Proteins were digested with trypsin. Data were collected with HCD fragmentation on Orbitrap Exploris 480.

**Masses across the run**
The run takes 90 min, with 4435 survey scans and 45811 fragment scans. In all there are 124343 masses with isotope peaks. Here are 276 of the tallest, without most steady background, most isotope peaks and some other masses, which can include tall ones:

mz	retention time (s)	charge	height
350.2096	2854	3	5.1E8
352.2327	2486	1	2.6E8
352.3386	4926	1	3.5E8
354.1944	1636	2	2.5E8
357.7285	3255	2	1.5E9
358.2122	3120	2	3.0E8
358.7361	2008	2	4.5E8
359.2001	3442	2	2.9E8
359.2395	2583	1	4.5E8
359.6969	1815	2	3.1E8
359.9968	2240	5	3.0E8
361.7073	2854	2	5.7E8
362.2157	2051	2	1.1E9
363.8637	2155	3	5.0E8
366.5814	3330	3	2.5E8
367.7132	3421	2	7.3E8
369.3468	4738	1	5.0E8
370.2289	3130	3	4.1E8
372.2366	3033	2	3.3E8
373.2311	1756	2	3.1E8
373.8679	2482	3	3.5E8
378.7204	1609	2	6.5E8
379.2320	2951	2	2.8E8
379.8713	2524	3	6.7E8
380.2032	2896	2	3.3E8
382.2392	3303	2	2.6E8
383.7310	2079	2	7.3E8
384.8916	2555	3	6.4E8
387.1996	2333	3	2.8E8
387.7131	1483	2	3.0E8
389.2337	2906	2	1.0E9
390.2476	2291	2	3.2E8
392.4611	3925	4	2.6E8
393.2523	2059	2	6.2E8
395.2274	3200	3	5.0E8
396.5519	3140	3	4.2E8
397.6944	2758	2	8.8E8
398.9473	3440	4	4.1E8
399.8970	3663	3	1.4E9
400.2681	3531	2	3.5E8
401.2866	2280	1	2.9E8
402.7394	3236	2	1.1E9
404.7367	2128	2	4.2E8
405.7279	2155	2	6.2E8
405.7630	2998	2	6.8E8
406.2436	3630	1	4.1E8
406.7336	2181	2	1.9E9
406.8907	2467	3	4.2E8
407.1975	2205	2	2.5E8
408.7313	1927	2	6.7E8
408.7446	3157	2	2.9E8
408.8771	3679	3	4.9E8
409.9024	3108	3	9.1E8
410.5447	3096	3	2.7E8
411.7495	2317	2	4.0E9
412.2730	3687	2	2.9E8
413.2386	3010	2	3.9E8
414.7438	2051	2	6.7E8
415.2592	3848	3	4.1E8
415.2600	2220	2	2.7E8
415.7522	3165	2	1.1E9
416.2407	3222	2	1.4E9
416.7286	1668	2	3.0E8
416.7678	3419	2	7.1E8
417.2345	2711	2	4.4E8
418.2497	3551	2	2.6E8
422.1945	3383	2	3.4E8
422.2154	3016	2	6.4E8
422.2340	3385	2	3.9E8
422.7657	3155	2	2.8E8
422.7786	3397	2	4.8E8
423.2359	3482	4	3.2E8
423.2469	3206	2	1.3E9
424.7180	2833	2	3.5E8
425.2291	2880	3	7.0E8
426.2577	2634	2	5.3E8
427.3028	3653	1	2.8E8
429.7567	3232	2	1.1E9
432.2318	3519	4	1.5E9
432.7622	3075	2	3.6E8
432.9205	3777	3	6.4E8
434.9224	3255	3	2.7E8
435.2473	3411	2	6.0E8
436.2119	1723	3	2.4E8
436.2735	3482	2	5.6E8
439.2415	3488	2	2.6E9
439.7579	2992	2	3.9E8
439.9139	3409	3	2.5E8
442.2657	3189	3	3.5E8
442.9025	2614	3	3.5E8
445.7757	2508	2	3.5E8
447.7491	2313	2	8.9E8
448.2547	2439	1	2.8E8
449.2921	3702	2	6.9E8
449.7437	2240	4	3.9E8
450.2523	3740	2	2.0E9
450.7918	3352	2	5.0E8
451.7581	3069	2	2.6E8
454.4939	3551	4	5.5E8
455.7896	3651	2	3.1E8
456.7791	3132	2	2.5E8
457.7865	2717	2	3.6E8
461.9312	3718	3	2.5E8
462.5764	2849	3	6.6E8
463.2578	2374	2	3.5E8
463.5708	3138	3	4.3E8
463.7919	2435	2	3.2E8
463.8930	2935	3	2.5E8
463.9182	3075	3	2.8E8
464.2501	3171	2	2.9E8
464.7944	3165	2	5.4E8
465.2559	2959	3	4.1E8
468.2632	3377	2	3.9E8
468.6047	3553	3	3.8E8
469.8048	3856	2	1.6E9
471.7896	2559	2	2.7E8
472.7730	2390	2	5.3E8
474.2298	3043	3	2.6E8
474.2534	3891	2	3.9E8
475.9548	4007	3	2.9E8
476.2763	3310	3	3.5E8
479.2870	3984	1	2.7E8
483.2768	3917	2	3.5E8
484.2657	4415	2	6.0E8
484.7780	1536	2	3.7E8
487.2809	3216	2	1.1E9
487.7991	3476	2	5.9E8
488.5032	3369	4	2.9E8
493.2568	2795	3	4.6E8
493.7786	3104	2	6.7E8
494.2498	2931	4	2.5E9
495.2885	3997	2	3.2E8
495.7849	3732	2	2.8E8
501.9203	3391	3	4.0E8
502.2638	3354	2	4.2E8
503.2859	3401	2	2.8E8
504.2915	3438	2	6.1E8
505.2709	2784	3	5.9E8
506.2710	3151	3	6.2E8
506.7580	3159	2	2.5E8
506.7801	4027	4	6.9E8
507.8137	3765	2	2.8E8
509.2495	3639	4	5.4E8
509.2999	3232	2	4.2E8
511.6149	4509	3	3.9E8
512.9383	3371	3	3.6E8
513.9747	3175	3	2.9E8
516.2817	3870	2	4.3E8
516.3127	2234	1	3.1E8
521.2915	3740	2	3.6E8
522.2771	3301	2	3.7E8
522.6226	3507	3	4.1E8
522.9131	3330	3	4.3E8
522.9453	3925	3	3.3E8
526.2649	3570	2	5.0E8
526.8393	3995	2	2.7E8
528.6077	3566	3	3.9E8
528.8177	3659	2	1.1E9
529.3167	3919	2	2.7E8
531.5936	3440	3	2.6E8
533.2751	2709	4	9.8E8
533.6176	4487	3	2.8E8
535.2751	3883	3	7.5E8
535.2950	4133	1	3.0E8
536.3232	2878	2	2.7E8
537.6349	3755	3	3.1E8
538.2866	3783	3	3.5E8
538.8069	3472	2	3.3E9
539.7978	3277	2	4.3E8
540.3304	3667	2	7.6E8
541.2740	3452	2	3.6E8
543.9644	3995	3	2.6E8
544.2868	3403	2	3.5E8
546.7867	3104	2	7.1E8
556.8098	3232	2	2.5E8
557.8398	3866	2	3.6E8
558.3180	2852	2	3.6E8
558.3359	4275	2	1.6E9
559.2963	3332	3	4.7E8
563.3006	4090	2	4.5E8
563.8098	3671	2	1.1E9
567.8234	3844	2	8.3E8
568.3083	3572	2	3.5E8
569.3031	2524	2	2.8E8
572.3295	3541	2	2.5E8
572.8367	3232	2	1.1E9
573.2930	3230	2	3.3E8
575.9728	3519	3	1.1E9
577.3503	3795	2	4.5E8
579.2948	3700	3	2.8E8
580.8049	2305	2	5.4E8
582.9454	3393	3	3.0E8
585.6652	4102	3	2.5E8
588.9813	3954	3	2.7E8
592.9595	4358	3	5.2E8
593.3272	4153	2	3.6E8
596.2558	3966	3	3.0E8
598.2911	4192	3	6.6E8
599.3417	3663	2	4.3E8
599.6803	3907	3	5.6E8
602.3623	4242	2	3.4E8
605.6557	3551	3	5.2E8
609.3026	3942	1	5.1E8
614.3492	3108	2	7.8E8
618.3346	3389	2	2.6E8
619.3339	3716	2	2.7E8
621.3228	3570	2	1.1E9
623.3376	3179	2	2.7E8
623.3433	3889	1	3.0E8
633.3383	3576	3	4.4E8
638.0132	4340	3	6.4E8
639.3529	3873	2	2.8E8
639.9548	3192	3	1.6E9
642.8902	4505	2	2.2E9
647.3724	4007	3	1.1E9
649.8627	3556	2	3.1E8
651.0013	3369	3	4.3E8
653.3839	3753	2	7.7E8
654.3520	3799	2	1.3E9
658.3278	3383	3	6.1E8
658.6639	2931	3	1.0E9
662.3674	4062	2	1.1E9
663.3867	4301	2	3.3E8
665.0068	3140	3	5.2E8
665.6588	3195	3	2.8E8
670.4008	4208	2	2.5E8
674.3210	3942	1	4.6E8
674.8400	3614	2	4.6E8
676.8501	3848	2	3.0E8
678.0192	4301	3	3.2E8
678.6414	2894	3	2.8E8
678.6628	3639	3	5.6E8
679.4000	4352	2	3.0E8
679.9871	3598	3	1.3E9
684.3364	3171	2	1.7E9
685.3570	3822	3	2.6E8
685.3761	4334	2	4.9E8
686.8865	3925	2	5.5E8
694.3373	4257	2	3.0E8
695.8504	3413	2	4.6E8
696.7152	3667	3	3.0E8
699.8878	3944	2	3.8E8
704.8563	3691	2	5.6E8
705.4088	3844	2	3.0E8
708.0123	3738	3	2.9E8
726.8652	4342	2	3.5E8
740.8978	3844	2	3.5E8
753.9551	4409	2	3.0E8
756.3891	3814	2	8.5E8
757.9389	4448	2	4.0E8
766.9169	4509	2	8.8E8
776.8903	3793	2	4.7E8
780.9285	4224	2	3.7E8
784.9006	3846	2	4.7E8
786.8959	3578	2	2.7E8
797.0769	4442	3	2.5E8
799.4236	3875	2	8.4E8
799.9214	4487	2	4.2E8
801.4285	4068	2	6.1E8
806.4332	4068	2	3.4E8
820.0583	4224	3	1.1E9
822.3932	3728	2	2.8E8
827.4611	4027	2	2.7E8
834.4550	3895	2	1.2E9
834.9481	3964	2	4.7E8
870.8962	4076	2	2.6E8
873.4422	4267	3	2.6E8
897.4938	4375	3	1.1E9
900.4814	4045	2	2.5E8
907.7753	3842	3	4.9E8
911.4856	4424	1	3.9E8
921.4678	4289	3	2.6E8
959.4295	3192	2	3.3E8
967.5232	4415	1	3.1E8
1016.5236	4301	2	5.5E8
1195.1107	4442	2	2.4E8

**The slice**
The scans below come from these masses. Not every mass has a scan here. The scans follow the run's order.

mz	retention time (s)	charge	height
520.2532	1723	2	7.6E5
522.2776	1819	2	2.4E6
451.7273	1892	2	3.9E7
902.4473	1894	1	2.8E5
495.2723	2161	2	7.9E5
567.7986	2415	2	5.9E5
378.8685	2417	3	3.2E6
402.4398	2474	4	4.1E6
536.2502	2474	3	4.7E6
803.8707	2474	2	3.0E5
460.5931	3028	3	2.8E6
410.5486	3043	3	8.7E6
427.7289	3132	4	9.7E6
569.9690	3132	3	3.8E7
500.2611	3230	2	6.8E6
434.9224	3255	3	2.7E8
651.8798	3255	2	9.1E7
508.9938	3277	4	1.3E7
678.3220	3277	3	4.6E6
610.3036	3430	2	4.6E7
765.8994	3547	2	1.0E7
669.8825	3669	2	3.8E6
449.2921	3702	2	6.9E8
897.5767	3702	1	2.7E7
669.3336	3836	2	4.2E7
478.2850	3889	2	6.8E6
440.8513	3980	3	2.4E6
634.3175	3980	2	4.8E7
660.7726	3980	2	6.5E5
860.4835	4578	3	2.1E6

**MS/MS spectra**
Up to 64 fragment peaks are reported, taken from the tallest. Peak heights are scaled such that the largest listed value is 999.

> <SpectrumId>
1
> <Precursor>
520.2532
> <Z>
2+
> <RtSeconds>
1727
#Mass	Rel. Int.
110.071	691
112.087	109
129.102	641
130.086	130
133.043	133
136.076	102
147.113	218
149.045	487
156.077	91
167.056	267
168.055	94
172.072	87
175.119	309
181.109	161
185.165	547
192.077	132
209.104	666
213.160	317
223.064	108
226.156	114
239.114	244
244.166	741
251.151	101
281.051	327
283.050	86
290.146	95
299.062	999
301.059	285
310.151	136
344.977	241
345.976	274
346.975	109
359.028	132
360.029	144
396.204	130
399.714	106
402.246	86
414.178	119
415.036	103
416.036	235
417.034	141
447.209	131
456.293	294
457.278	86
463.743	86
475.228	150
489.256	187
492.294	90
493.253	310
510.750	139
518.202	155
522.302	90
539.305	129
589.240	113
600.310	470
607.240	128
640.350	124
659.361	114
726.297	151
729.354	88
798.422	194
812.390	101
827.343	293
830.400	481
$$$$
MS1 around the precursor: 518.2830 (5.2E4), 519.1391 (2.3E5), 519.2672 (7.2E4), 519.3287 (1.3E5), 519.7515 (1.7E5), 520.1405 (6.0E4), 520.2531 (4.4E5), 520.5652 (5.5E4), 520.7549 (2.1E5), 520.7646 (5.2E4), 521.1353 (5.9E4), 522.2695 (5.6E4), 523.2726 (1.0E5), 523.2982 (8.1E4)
Match: VLTHAHC[Carbamidomethyl]TT (confidence 0.75)
Peaks accounted for:
y4 518.20
y5 +A 589.24
y6 +H 726.30
y7 +T 827.34
y7²⁺ 414.18
b2 +VL 213.16
b5 +THA 522.30
b6 +H 659.36
a2 185.17
imm. H 110.07
imm. C(cam) 133.04

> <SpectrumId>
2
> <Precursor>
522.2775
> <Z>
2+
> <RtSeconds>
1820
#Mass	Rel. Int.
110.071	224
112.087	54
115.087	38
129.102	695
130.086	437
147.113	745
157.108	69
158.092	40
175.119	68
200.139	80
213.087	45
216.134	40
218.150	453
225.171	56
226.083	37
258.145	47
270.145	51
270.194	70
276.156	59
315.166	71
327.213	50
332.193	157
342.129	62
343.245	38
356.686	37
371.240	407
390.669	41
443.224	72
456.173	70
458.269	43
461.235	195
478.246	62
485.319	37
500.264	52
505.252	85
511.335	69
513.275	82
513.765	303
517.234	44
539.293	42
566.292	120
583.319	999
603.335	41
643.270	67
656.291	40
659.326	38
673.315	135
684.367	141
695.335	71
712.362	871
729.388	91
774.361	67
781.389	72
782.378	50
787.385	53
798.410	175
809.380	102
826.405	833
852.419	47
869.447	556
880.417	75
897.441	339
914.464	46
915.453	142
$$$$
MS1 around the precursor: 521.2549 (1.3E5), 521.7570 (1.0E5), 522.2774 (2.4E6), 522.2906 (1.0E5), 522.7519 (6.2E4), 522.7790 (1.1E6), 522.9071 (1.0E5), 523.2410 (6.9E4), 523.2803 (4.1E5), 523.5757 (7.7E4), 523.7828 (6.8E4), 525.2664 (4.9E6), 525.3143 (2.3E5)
Match: RITPDENAK (confidence 0.99)
Peaks accounted for:
y1 +K 147.11
y2 +A 218.15
y3 +N 332.19
y4 +E 461.24
y6 +PD 673.32
y7 +T 774.36
b2 +RI 270.19
b3 +T 371.24
b5 +PD 583.32
b6 +E 712.36
b6²⁺ 356.69
b7 +N 826.41
b8 +A 897.44
y1-H2O 129.10
y1-NH3 130.09
y2-H2O 200.14
y3-NH3 315.17
y4-H2O 443.22
y6-NH3 656.29
b5-NH3 566.29
b6-NH3 695.34
b7-NH3 809.38
b8-NH3 880.42
a3 343.25
a6 684.37
a7 798.41
a8 869.45
prec-H2O²⁺ 513.28
prec-NH3²⁺ 513.77
internal PD 213.09
internal PDE 342.13
internal PDEN 456.17
imm. R-NH3 112.09

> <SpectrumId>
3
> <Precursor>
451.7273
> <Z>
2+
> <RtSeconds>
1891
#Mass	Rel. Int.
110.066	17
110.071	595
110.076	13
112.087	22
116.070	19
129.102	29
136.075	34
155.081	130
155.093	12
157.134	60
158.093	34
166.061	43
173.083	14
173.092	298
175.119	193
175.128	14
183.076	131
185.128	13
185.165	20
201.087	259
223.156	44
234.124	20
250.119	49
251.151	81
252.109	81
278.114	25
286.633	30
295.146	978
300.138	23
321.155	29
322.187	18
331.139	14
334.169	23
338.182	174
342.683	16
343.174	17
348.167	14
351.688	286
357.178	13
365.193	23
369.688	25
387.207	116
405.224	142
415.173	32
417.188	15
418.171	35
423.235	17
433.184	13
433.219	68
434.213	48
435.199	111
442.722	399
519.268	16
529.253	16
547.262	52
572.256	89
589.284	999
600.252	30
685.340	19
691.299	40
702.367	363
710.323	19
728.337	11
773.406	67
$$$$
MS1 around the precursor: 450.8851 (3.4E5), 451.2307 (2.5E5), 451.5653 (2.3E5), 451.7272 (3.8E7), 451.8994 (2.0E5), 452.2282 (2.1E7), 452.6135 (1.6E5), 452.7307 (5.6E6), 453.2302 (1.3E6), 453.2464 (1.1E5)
Match: EALHNYR (confidence 0.95)
Peaks accounted for:
y1 +R 175.12
y2 +Y 338.18
y4 +HN 589.28
y4²⁺ 295.15
y5 +L 702.37
y5²⁺ 351.69
y6 +A 773.41
y6²⁺ 387.21
b2 +EA 201.09
b6 728.34
y1-NH3 158.09
y2-NH3 321.16
y3-H2O 434.21
y3-NH3 435.20
y4-NH3 572.26
y4-NH3²⁺ 286.63
y5-NH3 685.34
y5-NH3²⁺ 343.17
b2-H2O 183.08
b4-H2O 433.22
b5-H2O 547.26
b6-H2O 710.32
a2 173.09
prec-H2O²⁺ 442.72
internal AL-CO 157.13
internal AL 185.13
internal LH-CO 223.16
internal NY-CO 250.12
internal LH 251.15
internal HN 252.11
internal NY 278.11
internal ALH 322.19
internal LHN 365.19
internal HNY 415.17
imm. H 110.07
imm. R-NH3 112.09
imm. Y 136.08

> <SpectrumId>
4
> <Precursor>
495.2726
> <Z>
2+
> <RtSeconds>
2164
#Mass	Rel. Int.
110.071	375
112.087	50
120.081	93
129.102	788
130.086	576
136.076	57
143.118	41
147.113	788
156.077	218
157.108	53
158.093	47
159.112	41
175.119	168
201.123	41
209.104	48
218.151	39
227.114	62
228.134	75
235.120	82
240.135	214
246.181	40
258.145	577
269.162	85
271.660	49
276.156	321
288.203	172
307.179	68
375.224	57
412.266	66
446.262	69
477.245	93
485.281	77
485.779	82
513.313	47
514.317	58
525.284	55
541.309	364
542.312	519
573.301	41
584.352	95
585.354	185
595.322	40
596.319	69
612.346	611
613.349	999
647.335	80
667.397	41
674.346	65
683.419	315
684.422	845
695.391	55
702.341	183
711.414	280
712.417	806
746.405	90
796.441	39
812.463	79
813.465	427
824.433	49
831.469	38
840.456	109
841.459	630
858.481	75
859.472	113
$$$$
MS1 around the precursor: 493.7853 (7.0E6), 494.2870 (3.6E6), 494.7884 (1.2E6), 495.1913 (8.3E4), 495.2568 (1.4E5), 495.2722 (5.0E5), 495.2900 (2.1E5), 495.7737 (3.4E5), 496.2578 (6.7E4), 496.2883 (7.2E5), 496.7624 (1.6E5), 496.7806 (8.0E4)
Match: SRVTEELR (confidence 0.90)
Peaks accounted for:
y1 +R 175.12
y2 +L 288.20
y5 +TEE 647.34
y6 +V 746.41
b5 573.30
b6 +E 702.34
y1-H2O 157.11
y1-NH3 158.09
b2-NH3 227.11
a6 674.35
imm. R-NH3 112.09
Likely interfering peptide: RAAIEAVEK/2 at m/z 493.79, with y1 147.11, y2 276.16, y3 375.22, b4 412.27, y4 446.26, b5 541.31, b6 612.35, b7 711.41, b8 840.46

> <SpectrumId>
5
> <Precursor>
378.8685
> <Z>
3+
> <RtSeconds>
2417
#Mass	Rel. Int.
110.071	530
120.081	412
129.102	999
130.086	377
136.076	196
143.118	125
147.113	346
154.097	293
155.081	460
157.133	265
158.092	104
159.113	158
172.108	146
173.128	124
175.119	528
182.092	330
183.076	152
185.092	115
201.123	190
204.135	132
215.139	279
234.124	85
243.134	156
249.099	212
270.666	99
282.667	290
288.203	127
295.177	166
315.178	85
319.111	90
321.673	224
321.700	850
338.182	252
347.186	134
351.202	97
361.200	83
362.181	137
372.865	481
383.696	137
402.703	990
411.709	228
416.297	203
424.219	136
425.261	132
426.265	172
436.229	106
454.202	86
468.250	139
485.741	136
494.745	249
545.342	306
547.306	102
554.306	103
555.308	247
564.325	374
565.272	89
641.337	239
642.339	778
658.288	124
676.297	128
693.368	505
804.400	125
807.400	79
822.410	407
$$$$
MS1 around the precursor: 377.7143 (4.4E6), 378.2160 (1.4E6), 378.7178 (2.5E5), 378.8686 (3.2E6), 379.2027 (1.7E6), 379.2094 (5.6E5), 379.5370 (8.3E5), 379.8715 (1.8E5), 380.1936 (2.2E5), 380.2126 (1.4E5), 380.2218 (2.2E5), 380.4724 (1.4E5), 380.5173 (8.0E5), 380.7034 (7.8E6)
Match: QALEEGRFGK (confidence 0.99)
Peaks accounted for:
y1 +K 147.11
y2 +G 204.14
y3 +F 351.20
y5 +GR 564.33
y5²⁺ 282.67
y6 +E 693.37
y6²⁺ 347.19
y7 +E 822.41
y7²⁺ 411.71
y8²⁺ +L 468.25
b9²⁺ 494.75
y1-H2O 129.10
y1-NH3 130.09
y6-H2O²⁺ 338.18
y7-H2O 804.40
y7-H2O²⁺ 402.70
b2-H2O 182.09
b2-NH3 183.08
b3-H2O 295.18
b4-H2O 424.22
b7-H2O²⁺ 383.70
b9-H2O²⁺ 485.74
a2 172.11
prec-H2O³⁺ 372.87
internal LE-CO 215.14
internal LE 243.13
internal GRF 361.20
imm. F 120.08

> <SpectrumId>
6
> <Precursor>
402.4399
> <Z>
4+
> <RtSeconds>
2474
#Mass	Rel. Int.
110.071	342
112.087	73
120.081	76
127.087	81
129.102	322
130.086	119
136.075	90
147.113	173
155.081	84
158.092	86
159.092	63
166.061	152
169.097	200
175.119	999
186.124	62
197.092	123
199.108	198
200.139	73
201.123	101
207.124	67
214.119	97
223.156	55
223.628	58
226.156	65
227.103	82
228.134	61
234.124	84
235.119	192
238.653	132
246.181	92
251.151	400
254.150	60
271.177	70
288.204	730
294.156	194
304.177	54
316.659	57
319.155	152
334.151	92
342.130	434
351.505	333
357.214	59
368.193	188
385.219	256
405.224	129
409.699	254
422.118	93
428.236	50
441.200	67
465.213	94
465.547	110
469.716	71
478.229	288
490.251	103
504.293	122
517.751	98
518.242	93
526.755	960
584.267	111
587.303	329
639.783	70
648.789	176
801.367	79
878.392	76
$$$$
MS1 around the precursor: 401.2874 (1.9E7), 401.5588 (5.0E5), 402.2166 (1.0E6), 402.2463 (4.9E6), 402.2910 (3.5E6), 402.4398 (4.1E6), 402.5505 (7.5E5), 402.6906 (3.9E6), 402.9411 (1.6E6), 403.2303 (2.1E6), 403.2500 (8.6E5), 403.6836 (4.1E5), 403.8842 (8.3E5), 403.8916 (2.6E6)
Match: VNPEDPHWADRDR (confidence 0.99)
Peaks accounted for:
y1 +R 175.12
y3²⁺ +RD 223.63
y5²⁺ +AD 316.66
y6²⁺ +W 409.70
y7²⁺ +H 478.23
y7³⁺ 319.16
y8²⁺ +P 526.76
y8³⁺ 351.51
y9²⁺ +D 584.27
y10²⁺ +E 648.79
y11³⁺ +P 465.21
b2 +VN 214.12
y1-NH3 158.09
y3-H2O 428.24
y6-NH3 801.37
y7-NH3²⁺ 469.72
y8-H2O²⁺ 517.75
y8-NH3²⁺ 518.24
y10-H2O²⁺ 639.78
b2-NH3 197.09
a2 186.12
internal PE-CO 199.11
internal PH-CO 207.12
internal PE 227.10
internal PH 235.12
internal PED 342.13
imm. H 110.07
imm. R-NH3 112.09
imm. W 159.09
y11³⁺ isotope 465.55

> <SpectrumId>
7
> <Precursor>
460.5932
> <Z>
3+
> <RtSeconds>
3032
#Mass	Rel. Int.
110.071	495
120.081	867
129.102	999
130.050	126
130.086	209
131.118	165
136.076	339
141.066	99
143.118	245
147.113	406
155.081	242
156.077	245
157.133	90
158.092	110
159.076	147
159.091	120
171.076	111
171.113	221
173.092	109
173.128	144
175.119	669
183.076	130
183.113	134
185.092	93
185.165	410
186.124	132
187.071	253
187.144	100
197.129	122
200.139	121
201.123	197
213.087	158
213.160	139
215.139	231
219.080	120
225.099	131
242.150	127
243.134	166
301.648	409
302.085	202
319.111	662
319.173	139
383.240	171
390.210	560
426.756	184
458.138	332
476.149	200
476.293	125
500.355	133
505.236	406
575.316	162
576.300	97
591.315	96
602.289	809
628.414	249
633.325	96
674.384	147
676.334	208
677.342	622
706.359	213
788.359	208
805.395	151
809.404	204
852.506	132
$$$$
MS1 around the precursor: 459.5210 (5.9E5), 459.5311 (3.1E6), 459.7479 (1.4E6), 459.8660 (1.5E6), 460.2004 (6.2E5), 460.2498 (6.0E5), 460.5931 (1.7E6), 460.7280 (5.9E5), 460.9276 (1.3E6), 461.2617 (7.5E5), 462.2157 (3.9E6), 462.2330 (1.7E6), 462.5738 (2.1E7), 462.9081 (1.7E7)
Match: EAEVVSHQLLVR (confidence 0.99)
Peaks accounted for:
y1 +R 175.12
y4 +LLV 500.36
y5 +Q 628.41
y6²⁺ +H 383.24
y7 +S 852.51
y7²⁺ 426.76
y8²⁺ +V 476.29
y1-NH3 158.09
b2-H2O 183.08
a2 173.09
imm. H 110.07

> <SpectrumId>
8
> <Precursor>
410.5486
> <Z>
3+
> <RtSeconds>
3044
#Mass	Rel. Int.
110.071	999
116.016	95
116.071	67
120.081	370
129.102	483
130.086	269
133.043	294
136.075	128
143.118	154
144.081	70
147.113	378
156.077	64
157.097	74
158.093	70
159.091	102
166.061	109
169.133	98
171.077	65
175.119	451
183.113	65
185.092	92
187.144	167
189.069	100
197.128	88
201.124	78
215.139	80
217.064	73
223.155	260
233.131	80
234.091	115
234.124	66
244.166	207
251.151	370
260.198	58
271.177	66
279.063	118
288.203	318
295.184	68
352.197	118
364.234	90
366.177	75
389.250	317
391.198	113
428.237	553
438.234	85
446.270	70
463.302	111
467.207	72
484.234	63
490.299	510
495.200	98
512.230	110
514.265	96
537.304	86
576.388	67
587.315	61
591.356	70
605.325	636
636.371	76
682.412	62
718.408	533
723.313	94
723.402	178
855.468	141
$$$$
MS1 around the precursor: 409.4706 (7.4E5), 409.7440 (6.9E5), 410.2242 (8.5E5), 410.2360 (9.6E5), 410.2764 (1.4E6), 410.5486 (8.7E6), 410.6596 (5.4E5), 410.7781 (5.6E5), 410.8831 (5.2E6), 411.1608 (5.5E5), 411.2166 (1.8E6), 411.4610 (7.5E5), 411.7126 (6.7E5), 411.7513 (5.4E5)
Match: C[Carbamidomethyl]TLHLDTTIR (confidence 0.99)
Peaks accounted for:
y1 +R 175.12
y2 +I 288.20
y3 +T 389.25
y4 +T 490.30
y5 +D 605.33
y6 +L 718.41
y7 +H 855.47
y7²⁺ 428.24
b4 512.23
y1-NH3 158.09
y2-NH3 271.18
y5-H2O 587.32
a1 133.04
a2 234.09
a4 484.23
internal TL-CO 187.14
internal TL-H2O 197.13
internal TL 215.14
internal LH-CO 223.16
internal LH 251.15
internal TLH 352.20
internal LHL 364.23
internal HLD 366.18
imm. H 110.07

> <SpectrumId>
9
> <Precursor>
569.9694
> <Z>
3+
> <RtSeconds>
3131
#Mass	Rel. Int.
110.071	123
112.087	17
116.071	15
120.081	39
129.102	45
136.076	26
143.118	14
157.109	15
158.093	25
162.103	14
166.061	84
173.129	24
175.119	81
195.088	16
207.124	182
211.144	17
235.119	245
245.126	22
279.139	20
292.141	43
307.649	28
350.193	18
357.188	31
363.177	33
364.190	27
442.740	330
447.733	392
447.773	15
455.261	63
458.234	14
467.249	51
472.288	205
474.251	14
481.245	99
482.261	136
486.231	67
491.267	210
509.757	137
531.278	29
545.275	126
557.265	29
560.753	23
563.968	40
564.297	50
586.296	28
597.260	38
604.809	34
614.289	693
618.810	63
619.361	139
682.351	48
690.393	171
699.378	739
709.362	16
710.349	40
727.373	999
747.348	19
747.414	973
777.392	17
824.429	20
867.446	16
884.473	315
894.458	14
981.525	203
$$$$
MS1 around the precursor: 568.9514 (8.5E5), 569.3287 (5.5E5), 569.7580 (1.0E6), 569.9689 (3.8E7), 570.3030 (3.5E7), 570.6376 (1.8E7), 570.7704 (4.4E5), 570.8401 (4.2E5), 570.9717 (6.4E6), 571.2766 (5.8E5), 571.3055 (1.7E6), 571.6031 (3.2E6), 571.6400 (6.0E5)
Match: RAEEAGIPHGAFPLSR (confidence 0.99)
Peaks accounted for:
y1 +R 175.12
y4 +PLS 472.29
y5 +F 619.36
y6 +A 690.39
y7 +G 747.41
y8 +H 884.47
y8²⁺ 442.74
y9 +P 981.53
y9²⁺ 491.27
b3 +RAE 357.19
b4 +E 486.23
b5 +A 557.27
b5²⁺ 279.14
b6 +G 614.29
b6²⁺ 307.65
b7 +I 727.37
b7²⁺ 364.19
b8 +P 824.43
b9²⁺ +H 481.25
b10²⁺ +G 509.76
b11²⁺ +A 545.28
b12²⁺ +F 618.81
y1-H2O 157.11
y1-NH3 158.09
y2-NH3 245.13
y4-NH3 455.26
y8-NH3 867.45
y9-H2O²⁺ 482.26
b6-NH3 597.26
b7-H2O 709.36
b7-NH3 710.35
a4 458.23
a6 586.30
a7 699.38
prec-H2O³⁺ 563.97
prec-NH3³⁺ 564.30
internal HG 195.09
internal PH-CO 207.12
internal IP 211.14
internal PH 235.12
internal PHG 292.14
internal PHGA 363.18
imm. H 110.07
imm. R-NH3 112.09
imm. F 120.08

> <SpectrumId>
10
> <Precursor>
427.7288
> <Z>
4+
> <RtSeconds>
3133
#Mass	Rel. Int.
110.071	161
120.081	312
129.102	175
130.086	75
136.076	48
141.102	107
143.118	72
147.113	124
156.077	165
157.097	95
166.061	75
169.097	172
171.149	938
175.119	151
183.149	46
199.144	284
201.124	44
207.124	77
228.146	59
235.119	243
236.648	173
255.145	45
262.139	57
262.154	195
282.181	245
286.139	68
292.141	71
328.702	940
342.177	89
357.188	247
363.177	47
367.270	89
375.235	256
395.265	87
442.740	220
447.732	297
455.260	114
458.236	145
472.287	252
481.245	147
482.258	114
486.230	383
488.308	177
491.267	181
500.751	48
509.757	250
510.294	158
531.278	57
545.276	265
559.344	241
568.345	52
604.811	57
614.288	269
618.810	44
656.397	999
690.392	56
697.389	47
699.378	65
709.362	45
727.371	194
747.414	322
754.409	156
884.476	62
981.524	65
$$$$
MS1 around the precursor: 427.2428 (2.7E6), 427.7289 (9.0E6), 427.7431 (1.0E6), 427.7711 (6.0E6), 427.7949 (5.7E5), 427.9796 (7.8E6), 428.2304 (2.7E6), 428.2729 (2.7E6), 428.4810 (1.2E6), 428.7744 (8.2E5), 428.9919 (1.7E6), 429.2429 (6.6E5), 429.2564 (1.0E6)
Same neutral mass as scan 9, in a different charge state and at about the same time. Recurring here: that scan's y1, y4, y6, y7, y8, y8²⁺, y9 and y9²⁺.
Match: RAEEAGIPHGAFPLSR (confidence 0.99)
Peaks accounted for:
y1 +R 175.12
y2 +S 262.15
y3 +L 375.24
y4 +P 472.29
y4²⁺ 236.65
y6 +AF 690.39
y7 +G 747.41
y8 +H 884.48
y8²⁺ 442.74
y9 +P 981.52
y9²⁺ 491.27
b2 +RA 228.15
b3 +E 357.19
b4 +E 486.23
b6 +AG 614.29
b7 +I 727.37
b9²⁺ +PH 481.25
b10²⁺ +G 509.76
b11²⁺ +A 545.28
b12²⁺ +F 618.81
y4-NH3 455.26
y9-H2O²⁺ 482.26
b7-H2O 709.36
b10-H2O²⁺ 500.75
a4 458.24
a7 699.38
internal PHG 292.14
internal PHGA 363.18
imm. H 110.07
imm. F 120.08

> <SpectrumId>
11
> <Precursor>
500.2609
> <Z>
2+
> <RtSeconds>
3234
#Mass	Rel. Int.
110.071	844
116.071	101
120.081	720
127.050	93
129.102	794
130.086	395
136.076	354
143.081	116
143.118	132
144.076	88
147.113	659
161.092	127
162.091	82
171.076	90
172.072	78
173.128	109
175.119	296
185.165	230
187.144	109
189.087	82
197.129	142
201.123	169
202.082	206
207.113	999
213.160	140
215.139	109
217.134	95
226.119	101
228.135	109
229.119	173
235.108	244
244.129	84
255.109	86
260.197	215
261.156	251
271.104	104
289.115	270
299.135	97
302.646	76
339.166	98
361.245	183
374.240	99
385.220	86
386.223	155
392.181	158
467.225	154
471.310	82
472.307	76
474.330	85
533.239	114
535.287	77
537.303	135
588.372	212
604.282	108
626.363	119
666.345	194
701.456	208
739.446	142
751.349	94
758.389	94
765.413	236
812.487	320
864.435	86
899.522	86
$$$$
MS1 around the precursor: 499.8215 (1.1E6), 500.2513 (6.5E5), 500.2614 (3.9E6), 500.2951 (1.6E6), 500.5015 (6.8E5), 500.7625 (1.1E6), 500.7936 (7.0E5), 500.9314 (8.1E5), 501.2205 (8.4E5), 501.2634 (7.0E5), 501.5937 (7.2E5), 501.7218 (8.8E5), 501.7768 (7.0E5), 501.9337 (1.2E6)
Match: SFVEYINK (confidence 0.95)
Peaks accounted for:
y1 +K 147.11
y2 +N 261.16
y3 +I 374.24
y4 +Y 537.30
y5 +E 666.35
y6 +V 765.41
b2 +SF 235.11
y1-H2O 129.10
y1-NH3 130.09
y2-NH3 244.13
a2 207.11
internal VEY 392.18
imm. F 120.08
imm. Y 136.08

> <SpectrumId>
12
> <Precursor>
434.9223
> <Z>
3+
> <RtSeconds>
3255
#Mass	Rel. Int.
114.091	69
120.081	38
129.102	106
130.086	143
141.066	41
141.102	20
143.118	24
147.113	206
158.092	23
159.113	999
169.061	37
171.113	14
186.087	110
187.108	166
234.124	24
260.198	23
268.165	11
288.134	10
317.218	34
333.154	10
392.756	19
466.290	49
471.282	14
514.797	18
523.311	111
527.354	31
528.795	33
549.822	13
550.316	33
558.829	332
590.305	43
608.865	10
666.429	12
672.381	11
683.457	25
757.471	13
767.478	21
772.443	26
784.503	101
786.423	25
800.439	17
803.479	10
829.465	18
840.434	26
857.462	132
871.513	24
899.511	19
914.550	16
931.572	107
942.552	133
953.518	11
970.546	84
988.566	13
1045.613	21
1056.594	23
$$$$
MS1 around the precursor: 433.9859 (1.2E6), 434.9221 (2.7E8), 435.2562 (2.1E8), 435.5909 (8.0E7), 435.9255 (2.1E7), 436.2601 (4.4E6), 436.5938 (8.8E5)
Match: SVANFTRPLGIK (confidence 0.99)
Peaks accounted for:
y1 +K 147.11
y2 +I 260.20
y3 +G 317.22
y3²⁺ 159.11
y5 +PL 527.35
y6 +R 683.46
y7 +T 784.50
y7²⁺ 392.76
y8 +F 931.57
y8²⁺ 466.29
y9 +N 1045.61
y9²⁺ 523.31
y10²⁺ +A 558.83
b2 +SV 187.11
y1-H2O 129.10
y1-NH3 130.09
y6-NH3 666.43
y7-NH3 767.48
y8-NH3 914.55
y9-NH3²⁺ 514.80
y10-H2O²⁺ 549.82
y10-NH3²⁺ 550.32
internal VA-CO 143.12
internal AN-CO 158.09
internal VA 171.11
internal AN 186.09
internal PLG 268.17
internal ANF 333.15
imm. F 120.08

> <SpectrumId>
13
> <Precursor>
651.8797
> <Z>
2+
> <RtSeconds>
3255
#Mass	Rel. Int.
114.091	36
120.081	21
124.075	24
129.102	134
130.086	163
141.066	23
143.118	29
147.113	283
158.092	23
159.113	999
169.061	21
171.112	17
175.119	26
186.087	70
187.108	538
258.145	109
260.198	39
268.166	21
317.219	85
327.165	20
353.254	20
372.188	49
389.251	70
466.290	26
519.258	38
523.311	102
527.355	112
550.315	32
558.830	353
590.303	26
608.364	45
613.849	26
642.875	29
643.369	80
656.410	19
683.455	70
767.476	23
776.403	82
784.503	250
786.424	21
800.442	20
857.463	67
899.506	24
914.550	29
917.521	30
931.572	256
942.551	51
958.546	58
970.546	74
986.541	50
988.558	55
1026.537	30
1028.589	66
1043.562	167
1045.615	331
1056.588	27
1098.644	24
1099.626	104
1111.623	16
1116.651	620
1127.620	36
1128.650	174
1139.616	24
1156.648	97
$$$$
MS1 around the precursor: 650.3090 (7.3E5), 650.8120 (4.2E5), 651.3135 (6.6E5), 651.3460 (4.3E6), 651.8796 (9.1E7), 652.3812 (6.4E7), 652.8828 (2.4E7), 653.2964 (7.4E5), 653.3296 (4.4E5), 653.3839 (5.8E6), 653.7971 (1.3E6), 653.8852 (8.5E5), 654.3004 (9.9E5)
The same neutral mass as scan 12, in a different charge state and at about the same time. The peaks in common include that scan's y5, y6, y7, y8, y8²⁺, y9, y9²⁺ and y10²⁺.
Match: SVANFTRPLGIK (confidence 0.99)
Peaks accounted for:
y1 +K 147.11
y2 +I 260.20
y3 +G 317.22
y5 +PL 527.36
y6 +R 683.46
y7 +T 784.50
y8 +F 931.57
y8²⁺ 466.29
y9 +N 1045.62
y9²⁺ 523.31
y10 +A 1116.65
y10²⁺ 558.83
y11²⁺ +V 608.36
b2 +SV 187.11
b3 +A 258.15
b4 +N 372.19
b5 +F 519.26
b7 +TR 776.40
b9 +PL 986.54
b10 +G 1043.56
b11 +I 1156.65
y1-H2O 129.10
y1-NH3 130.09
y7-NH3 767.48
y8-NH3 914.55
y9-NH3 1028.59
y10-H2O 1098.64
y10-NH3 1099.63
y10-NH3²⁺ 550.32
b10-NH3 1026.54
b11-NH3 1139.62
a2 159.11
a9 958.55
a11 1128.65
prec-H2O²⁺ 642.88
prec-NH3²⁺ 643.37
internal VA-CO 143.12
internal AN-CO 158.09
internal VA 171.11
internal AN 186.09
internal PLG 268.17
imm. F 120.08

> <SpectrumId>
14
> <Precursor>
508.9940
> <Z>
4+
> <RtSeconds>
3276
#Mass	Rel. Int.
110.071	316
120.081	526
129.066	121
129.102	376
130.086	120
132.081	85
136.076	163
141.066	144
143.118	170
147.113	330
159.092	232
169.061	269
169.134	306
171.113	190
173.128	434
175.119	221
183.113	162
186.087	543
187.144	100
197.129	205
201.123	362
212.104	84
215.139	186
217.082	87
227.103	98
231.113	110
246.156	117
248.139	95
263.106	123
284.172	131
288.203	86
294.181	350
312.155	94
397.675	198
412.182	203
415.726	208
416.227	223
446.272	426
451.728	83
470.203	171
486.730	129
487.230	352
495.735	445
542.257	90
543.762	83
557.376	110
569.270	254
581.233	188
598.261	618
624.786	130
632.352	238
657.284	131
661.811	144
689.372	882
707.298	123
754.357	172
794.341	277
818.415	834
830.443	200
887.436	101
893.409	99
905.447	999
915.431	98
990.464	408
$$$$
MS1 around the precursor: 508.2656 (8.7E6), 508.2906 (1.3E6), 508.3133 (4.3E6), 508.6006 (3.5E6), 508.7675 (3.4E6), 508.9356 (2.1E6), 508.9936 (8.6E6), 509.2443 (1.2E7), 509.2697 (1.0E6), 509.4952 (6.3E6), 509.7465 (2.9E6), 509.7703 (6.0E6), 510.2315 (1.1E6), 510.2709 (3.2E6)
Match: WPEGQIGQFPVHDEEHK (confidence 0.99)
Peaks accounted for:
y1 +K 147.11
y2 +H 284.17
y4 +EE 542.26
y5 +D 657.28
y6 +H 794.34
y6²⁺ 397.68
y7 +V 893.41
y8 +P 990.46
y8²⁺ 495.74
y9²⁺ +F 569.27
y11²⁺ +GQ 661.81
b4 470.20
b5 +Q 598.26
y1-H2O 129.10
y1-NH3 130.09
y8-H2O²⁺ 486.73
y10-NH3²⁺ 624.79
y16-NH3²⁺ 915.43
b5-NH3 581.23
internal PEGQ 412.18
internal PVHDEE 707.30
imm. H 110.07
imm. F 120.08
imm. W 159.09
Likely interfering peptide: LSEGWSLAR/2 at m/z 509.77, with y1 175.12, b2 201.12, y2 246.16, y4 446.27, y5 632.35, y6 689.37, y7 818.42, y8 905.45

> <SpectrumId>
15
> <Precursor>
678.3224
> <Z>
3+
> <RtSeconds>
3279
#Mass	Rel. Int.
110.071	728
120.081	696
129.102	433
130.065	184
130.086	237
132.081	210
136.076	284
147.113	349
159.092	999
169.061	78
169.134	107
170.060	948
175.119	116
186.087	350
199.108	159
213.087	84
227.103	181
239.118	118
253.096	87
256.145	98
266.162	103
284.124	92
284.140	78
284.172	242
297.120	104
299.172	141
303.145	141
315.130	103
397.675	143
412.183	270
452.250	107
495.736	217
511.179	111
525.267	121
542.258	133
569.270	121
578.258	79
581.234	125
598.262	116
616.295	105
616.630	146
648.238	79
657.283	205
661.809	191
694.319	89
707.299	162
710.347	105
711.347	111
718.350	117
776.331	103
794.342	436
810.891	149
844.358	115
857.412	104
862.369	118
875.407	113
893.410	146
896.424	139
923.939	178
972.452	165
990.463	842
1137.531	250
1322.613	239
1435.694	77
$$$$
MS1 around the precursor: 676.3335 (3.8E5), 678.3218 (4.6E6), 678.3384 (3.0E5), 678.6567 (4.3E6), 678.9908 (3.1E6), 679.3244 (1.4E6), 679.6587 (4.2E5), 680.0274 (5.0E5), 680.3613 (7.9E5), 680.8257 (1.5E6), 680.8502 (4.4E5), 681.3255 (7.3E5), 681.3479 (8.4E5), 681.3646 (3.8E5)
Same neutral mass as scan 14, at another charge and at about the same time. Recurring here: that scan's y5, y6, y6²⁺, y7, y8, y8²⁺, y9²⁺ and y11²⁺.
Match: WPEGQIGQFPVHDEEHK (confidence 0.99)
Peaks accounted for:
y1 +K 147.11
y2 +H 284.17
y4 +EE 542.26
y5 +D 657.28
y6 +H 794.34
y6²⁺ 397.68
y7 +V 893.41
y8 +P 990.46
y8²⁺ 495.74
y9 +F 1137.53
y9²⁺ 569.27
y11 +GQ 1322.61
y11²⁺ 661.81
y12 +I 1435.69
y12²⁺ 718.35
y16²⁺ 923.94
y16³⁺ 616.30
b2 +WP 284.14
b5 +EGQ 598.26
b6 +I 711.35
b8 +GQ 896.42
y1-H2O 129.10
y1-NH3 130.09
y2-H2O 266.16
y6-H2O 776.33
y8-H2O 972.45
b5-NH3 581.23
b6-NH3 694.32
a2 256.15
internal GQ 186.09
internal PE-CO 199.11
internal PE 227.10
internal PEG 284.12
internal EGQ-H2O 297.12
internal GQI 299.17
internal EGQ 315.13
internal PEGQ 412.18
internal HDEE 511.18
internal PEGQI 525.27
internal PVHDE 578.26
internal PVHDEE 707.30
imm. H 110.07
imm. F 120.08
imm. W 159.09
y16³⁺ isotope 616.63

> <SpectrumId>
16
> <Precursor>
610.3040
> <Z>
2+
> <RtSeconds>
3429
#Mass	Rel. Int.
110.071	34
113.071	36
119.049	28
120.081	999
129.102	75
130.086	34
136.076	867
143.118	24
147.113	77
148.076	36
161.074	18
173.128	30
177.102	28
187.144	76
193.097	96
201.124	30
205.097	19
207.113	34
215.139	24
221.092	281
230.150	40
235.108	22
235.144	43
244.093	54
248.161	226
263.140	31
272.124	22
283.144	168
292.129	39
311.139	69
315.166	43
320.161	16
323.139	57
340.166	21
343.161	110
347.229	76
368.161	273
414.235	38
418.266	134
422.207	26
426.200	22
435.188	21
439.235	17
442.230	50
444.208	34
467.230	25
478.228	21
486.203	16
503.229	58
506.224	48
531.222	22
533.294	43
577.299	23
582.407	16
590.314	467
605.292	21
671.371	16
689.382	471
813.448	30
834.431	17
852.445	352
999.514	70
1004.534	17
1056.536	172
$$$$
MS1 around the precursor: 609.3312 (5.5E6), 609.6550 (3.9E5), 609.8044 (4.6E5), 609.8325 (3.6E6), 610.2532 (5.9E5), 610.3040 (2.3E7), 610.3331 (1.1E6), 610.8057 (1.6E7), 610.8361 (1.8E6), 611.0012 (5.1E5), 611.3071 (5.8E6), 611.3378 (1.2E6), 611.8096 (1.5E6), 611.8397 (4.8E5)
Match: YGFYVGDAVTK (confidence 0.99)
Peaks accounted for:
y1 +K 147.11
y2 +T 248.16
y3 +V 347.23
y4 +A 418.27
y5 +D 533.29
y6 +G 590.31
y7 +V 689.38
y8 +Y 852.45
y9 +F 999.51
y10 +G 1056.54
b2 +YG 221.09
b3 +F 368.16
b4 +Y 531.22
y1-H2O 129.10
y1-NH3 130.09
y2-H2O 230.15
y7-H2O 671.37
y8-H2O 834.43
a2 193.10
a3 340.17
a4 503.23
internal VT-CO 173.13
internal GF-CO 177.10
internal VT 201.12
internal GF 205.10
internal YV-CO 235.14
internal GDA 244.09
internal YV 263.14
internal VGD 272.12
internal FY-CO 283.14
internal FY 311.14
internal YVG 320.16
internal VGDA 343.16
internal YVGD 435.19
internal GFYV 467.23
imm. F 120.08
imm. Y 136.08

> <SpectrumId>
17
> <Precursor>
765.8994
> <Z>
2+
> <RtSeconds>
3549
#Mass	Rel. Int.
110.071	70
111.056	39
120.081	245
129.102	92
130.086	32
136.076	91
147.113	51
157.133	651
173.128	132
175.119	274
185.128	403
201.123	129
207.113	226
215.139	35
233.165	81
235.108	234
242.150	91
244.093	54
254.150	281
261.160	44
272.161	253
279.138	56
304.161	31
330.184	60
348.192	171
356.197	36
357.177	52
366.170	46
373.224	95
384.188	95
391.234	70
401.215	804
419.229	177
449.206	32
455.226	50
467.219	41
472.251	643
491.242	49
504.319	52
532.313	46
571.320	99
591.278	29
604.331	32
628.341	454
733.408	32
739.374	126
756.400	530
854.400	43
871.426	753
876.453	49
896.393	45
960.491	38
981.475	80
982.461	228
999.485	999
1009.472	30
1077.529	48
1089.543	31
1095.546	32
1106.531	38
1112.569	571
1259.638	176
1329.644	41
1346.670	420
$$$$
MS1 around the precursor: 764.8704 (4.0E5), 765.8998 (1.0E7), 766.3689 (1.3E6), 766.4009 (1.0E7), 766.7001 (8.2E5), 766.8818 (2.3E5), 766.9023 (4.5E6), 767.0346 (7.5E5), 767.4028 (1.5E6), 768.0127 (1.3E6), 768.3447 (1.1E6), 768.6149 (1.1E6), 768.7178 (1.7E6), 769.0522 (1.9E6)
Match: AISFLQDQGVAPER (confidence 0.99)
Peaks accounted for:
y1 +R 175.12
y2 +E 304.16
y3 +P 401.22
y4 +A 472.25
y5 +V 571.32
y6 +G 628.34
y7 +Q 756.40
y8 +D 871.43
y9 +Q 999.49
y10 +L 1112.57
y11 +F 1259.64
y12 +S 1346.67
b2 +AI 185.13
b3 +S 272.16
b4 +F 419.23
b5 +L 532.31
y3-NH3 384.19
y4-NH3 455.23
y7-NH3 739.37
y8-NH3 854.40
y9-H2O 981.48
y9-NH3 982.46
y9-H2O²⁺ 491.24
y10-NH3 1095.55
y12-NH3 1329.64
b3-H2O 254.15
a2 157.13
a4 391.23
a5 504.32
internal IS-CO 173.13
internal IS 201.12
internal SF-CO 207.11
internal FL-CO 233.17
internal SF 235.11
internal LQ 242.15
internal QD 244.09
internal FL 261.16
internal ISF-H2O 330.18
internal ISF 348.19
internal LQD 357.18
imm. F 120.08

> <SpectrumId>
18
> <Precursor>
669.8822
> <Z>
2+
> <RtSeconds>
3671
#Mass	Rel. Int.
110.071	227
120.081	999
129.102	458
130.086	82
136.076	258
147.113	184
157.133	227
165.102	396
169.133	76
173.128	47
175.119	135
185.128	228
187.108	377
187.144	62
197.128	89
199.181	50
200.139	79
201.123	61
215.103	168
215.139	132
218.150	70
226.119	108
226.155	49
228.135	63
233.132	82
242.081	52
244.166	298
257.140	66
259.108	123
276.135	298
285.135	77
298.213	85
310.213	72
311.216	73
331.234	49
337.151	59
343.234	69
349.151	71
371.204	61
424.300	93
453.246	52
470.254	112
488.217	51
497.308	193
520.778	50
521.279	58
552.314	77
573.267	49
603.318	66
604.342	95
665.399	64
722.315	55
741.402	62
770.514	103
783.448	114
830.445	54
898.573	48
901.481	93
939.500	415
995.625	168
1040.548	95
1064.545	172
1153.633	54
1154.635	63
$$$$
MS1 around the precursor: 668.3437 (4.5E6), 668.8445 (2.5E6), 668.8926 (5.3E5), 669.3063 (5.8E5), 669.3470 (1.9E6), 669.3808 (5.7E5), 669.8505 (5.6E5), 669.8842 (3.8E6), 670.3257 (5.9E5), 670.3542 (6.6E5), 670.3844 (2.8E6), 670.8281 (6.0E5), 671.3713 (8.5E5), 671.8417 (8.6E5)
Match: DVEPQVQVILAK (confidence 0.99)
Peaks accounted for:
y1 +K 147.11
y2 +A 218.15
y3 +L 331.23
y7 770.51
y8 +Q 898.57
y9 +P 995.63
b2 +DV 215.10
y1-H2O 129.10
y1-NH3 130.09
y2-H2O 200.14
y2-NH3 201.12
a2 187.11
Likely interfering peptide: FQYANIMEVPK/2 at m/z 670.34, with y2 244.17, b2 276.14, y3 343.23, y5 603.32, y7 830.45, y8 901.48, y9 1064.55

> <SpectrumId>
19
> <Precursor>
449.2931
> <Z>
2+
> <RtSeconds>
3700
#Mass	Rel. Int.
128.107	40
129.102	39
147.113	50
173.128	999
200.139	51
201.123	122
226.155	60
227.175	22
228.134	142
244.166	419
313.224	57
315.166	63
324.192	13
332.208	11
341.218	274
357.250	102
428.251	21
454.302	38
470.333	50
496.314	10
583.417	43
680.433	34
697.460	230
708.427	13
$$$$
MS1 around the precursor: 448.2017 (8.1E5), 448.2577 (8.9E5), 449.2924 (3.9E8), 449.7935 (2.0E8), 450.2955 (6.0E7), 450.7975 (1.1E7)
Match: SINLLLPK (confidence 0.99)
Peaks accounted for:
y1 +K 147.11
y2 +P 244.17
y3 +L 357.25
y4 +L 470.33
y5 +L 583.42
y6 +N 697.46
b2 +SI 201.12
b3 +N 315.17
b4 +L 428.25
y1-H2O 129.10
y2-H2O 226.16
y6-NH3 680.43
a2 173.13
internal IN-CO 200.14
internal LL 227.18
internal IN 228.13
internal INL 341.22
internal INLL 454.30

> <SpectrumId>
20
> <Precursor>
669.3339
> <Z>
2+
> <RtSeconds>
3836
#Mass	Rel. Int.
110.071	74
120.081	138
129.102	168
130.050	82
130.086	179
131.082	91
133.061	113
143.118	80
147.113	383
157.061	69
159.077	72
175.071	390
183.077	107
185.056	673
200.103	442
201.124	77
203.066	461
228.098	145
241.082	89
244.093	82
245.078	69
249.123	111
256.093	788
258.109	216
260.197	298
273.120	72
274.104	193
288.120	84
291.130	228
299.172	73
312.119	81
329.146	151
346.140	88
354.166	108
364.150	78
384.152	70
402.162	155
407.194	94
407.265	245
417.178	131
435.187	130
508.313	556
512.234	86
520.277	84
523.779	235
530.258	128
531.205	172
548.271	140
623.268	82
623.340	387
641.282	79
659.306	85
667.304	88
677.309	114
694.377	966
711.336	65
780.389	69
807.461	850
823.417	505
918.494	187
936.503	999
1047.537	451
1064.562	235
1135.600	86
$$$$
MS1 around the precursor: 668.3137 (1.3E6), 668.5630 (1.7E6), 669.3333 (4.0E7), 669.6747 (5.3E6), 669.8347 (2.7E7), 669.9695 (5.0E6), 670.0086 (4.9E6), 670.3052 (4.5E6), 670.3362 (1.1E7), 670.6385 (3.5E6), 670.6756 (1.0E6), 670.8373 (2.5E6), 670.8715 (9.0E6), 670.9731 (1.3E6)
Match: DSAQELADTFIK (confidence 0.99)
Peaks accounted for:
y1 +K 147.11
y2 +I 260.20
y3 +F 407.27
y4 +T 508.31
y5 +D 623.34
y6 +A 694.38
y7 +L 807.46
y8 +E 936.50
y9 +Q 1064.56
y10 +A 1135.60
b2 +DS 203.07
b3 +A 274.10
b4 +Q 402.16
b5 +E 531.21
y1-H2O 129.10
y1-NH3 130.09
y8-H2O 918.49
y9-NH3 1047.54
y9-H2O²⁺ 523.78
b2-H2O 185.06
b3-H2O 256.09
b4-H2O 384.15
a2 175.07
internal SA-CO 131.08
internal SA 159.08
internal AQ 200.10
internal TF 249.12
internal QE 258.11
internal ADT 288.12
internal AQE 329.15
internal DTF-H2O 346.14
internal DTF 364.15
internal ADTF 435.19
imm. F 120.08

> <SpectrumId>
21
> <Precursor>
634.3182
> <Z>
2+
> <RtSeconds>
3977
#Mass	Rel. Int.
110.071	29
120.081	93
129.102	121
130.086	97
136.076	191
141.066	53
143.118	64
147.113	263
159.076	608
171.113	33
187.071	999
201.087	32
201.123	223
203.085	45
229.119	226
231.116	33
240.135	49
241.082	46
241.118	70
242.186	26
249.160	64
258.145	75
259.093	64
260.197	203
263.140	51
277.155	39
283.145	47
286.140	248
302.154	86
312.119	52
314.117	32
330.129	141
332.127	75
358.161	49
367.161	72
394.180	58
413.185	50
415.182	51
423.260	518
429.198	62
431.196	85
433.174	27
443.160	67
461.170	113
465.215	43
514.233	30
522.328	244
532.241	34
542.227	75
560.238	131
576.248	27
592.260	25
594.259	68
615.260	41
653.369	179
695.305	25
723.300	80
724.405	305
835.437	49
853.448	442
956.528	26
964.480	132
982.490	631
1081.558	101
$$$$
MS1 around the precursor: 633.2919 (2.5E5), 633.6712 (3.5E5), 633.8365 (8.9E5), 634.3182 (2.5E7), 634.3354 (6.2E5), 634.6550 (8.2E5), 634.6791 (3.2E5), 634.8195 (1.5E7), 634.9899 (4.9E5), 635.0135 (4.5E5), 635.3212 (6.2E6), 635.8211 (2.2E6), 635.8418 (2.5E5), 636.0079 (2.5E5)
Match: DAVEEAMVYLK (confidence 0.99)
Peaks accounted for:
y1 +K 147.11
y2 +L 260.20
y3 +Y 423.26
y4 +V 522.33
y5 +M 653.37
y6 +A 724.41
y7 +E 853.45
y8 +E 982.49
y9 +V 1081.56
b2 +DA 187.07
b3 +V 286.14
b4 +E 415.18
b6 +EA 615.26
y1-H2O 129.10
y1-NH3 130.09
y2-H2O 242.19
y7-H2O 835.44
y8-H2O 964.48
a2 159.08
a3 258.15
internal AV-CO 143.12
internal AV 171.11
internal EA 201.09
internal VE-CO 201.12
internal AM 203.09
internal VE 229.12
internal MV 231.12
internal EE-H2O 241.08
internal YL-CO 249.16
internal EE 259.09
internal VY 263.14
internal YL 277.16
internal AMV 302.15
internal EEA-H2O 312.12
internal EAM-H2O 314.12
internal EEA 330.13
internal EAM 332.13
internal VEE 358.16
internal MVY 394.18
internal AVEE 429.20
internal EAMV 431.20
internal EEAM 461.17
internal AMVY 465.22
imm. Y 136.08

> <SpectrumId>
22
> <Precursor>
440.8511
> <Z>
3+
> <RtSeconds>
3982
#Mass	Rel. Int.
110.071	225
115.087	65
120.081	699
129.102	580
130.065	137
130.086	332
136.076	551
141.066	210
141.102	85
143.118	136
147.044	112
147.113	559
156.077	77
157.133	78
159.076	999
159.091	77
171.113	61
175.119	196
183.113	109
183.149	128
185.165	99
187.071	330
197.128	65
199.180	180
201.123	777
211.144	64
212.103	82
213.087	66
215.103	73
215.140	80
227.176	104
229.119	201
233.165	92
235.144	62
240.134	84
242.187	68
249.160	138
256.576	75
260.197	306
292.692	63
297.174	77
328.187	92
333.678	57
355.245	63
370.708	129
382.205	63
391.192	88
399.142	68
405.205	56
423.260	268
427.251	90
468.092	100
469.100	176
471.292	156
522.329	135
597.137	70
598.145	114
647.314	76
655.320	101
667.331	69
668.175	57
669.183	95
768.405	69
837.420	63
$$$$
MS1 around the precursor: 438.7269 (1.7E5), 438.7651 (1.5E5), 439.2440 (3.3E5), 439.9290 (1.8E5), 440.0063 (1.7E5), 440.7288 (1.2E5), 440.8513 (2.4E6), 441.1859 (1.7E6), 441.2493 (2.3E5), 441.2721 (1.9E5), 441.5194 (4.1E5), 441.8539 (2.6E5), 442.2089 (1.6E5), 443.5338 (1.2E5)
Relative to scan 21, the neutral mass is about 52.91 Da heavier. Recurring here: scan 21's b2, y1, y2, y3 and y4. Moved by the same mass: that scan's b4 to 468.09, b6 to 668.18.
Match: DAVEEAMVYLK with an iron(III) ion in place of three protons (+52.911 Da); the site is not settled (confidence 0.90)
Peaks accounted for:
y1 +K 147.11
y2 +L 260.20
y3 +Y 423.26
y4 +V 522.33
b2 +DA 187.07
b4 +VE[Cation:Fe] 468.09
b5 +E 597.14
b6 +A 668.18
y1-H2O 129.10
y1-NH3 130.09
y2-H2O 242.19
a2 159.08
imm. Y 136.08

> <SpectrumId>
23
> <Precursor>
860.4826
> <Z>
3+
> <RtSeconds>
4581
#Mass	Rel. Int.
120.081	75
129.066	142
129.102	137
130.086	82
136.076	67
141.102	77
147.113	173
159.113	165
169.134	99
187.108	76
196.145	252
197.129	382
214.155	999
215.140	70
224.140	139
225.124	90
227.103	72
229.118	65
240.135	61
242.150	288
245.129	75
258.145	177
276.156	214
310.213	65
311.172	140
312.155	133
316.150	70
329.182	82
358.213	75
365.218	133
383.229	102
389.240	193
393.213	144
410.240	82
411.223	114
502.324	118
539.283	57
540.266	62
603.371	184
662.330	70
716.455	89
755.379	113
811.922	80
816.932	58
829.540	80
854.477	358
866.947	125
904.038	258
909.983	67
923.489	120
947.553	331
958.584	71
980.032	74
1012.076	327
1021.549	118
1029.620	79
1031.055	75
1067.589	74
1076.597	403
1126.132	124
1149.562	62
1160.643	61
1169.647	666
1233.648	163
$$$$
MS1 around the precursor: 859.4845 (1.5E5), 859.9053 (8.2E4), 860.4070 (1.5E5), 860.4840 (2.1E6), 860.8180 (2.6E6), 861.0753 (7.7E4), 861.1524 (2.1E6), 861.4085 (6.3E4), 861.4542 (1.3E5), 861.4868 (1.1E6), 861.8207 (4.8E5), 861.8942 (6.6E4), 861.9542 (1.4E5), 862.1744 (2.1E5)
Match: QISVEESPVRPSQLAELLTLIEK (confidence 0.99)
Peaks accounted for:
y1 +K 147.11
y2 +E 276.16
y3 +I 389.24
y4 +L 502.32
y5 +T 603.37
y6 +L 716.46
y7 +L 829.54
y8 +E 958.58
y9 +A 1029.62
y16²⁺ 904.04
y17²⁺ +S 947.55
y18²⁺ +E 1012.08
y19²⁺ +E 1076.60
y20²⁺ +V 1126.13
y21²⁺ +S 1169.65
b2 +QI 242.15
b3 +S 329.18
y1-H2O 129.10
y1-NH3 130.09
y2-H2O 258.15
y19-H2O²⁺ 1067.59
y21-H2O²⁺ 1160.64
b2-H2O 224.14
b2-NH3 225.12
b3-H2O 311.17
b3-NH3 312.16
b4-H2O 410.24
b4-NH3 411.22
b5-H2O 539.28
b5-NH3 540.27
b16-H2O²⁺ 866.95
b17-H2O²⁺ 923.49
b18-H2O²⁺ 980.03
b19-NH3²⁺ 1031.06
a2 214.16
prec-H2O³⁺ 854.48
internal SV-CO 159.11
internal PV-CO 169.13
internal SV 187.11
internal PV 197.13
internal LT 215.14
internal VE 229.12
internal SVE 316.15

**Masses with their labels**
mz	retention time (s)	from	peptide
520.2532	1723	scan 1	VLTHAHC[Carbamidomethyl]TT (uncertain)
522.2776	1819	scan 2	RITPDENAK
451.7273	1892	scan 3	EALHNYR
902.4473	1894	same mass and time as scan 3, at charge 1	EALHNYR
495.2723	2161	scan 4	SRVTEELR
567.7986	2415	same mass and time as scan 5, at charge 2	QALEEGRFGK
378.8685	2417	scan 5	QALEEGRFGK
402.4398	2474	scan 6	VNPEDPHWADRDR
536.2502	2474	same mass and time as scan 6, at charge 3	VNPEDPHWADRDR
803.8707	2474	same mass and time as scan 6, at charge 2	VNPEDPHWADRDR
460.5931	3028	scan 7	EAEVVSHQLLVR
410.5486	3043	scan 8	C[Carbamidomethyl]TLHLDTTIR
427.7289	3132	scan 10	RAEEAGIPHGAFPLSR
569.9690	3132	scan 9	RAEEAGIPHGAFPLSR
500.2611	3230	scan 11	SFVEYINK
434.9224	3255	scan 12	SVANFTRPLGIK
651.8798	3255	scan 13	SVANFTRPLGIK
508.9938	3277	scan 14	WPEGQIGQFPVHDEEHK
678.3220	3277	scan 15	WPEGQIGQFPVHDEEHK
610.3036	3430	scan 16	YGFYVGDAVTK
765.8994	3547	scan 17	AISFLQDQGVAPER
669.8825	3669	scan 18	DVEPQVQVILAK
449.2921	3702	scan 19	SINLLLPK
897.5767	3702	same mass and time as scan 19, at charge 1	SINLLLPK
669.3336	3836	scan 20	DSAQELADTFIK
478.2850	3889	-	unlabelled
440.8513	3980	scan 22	DAVEEAMVYLK, carrying an iron(III) ion in place of three protons (+52.911 Da) at an undetermined site
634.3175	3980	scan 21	DAVEEAMVYLK
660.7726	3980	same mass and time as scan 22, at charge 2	DAVEEAMVYLK plus an iron(III) ion in place of three protons (+52.911 Da), site not determined
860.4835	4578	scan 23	QISVEESPVRPSQLAELLTLIEK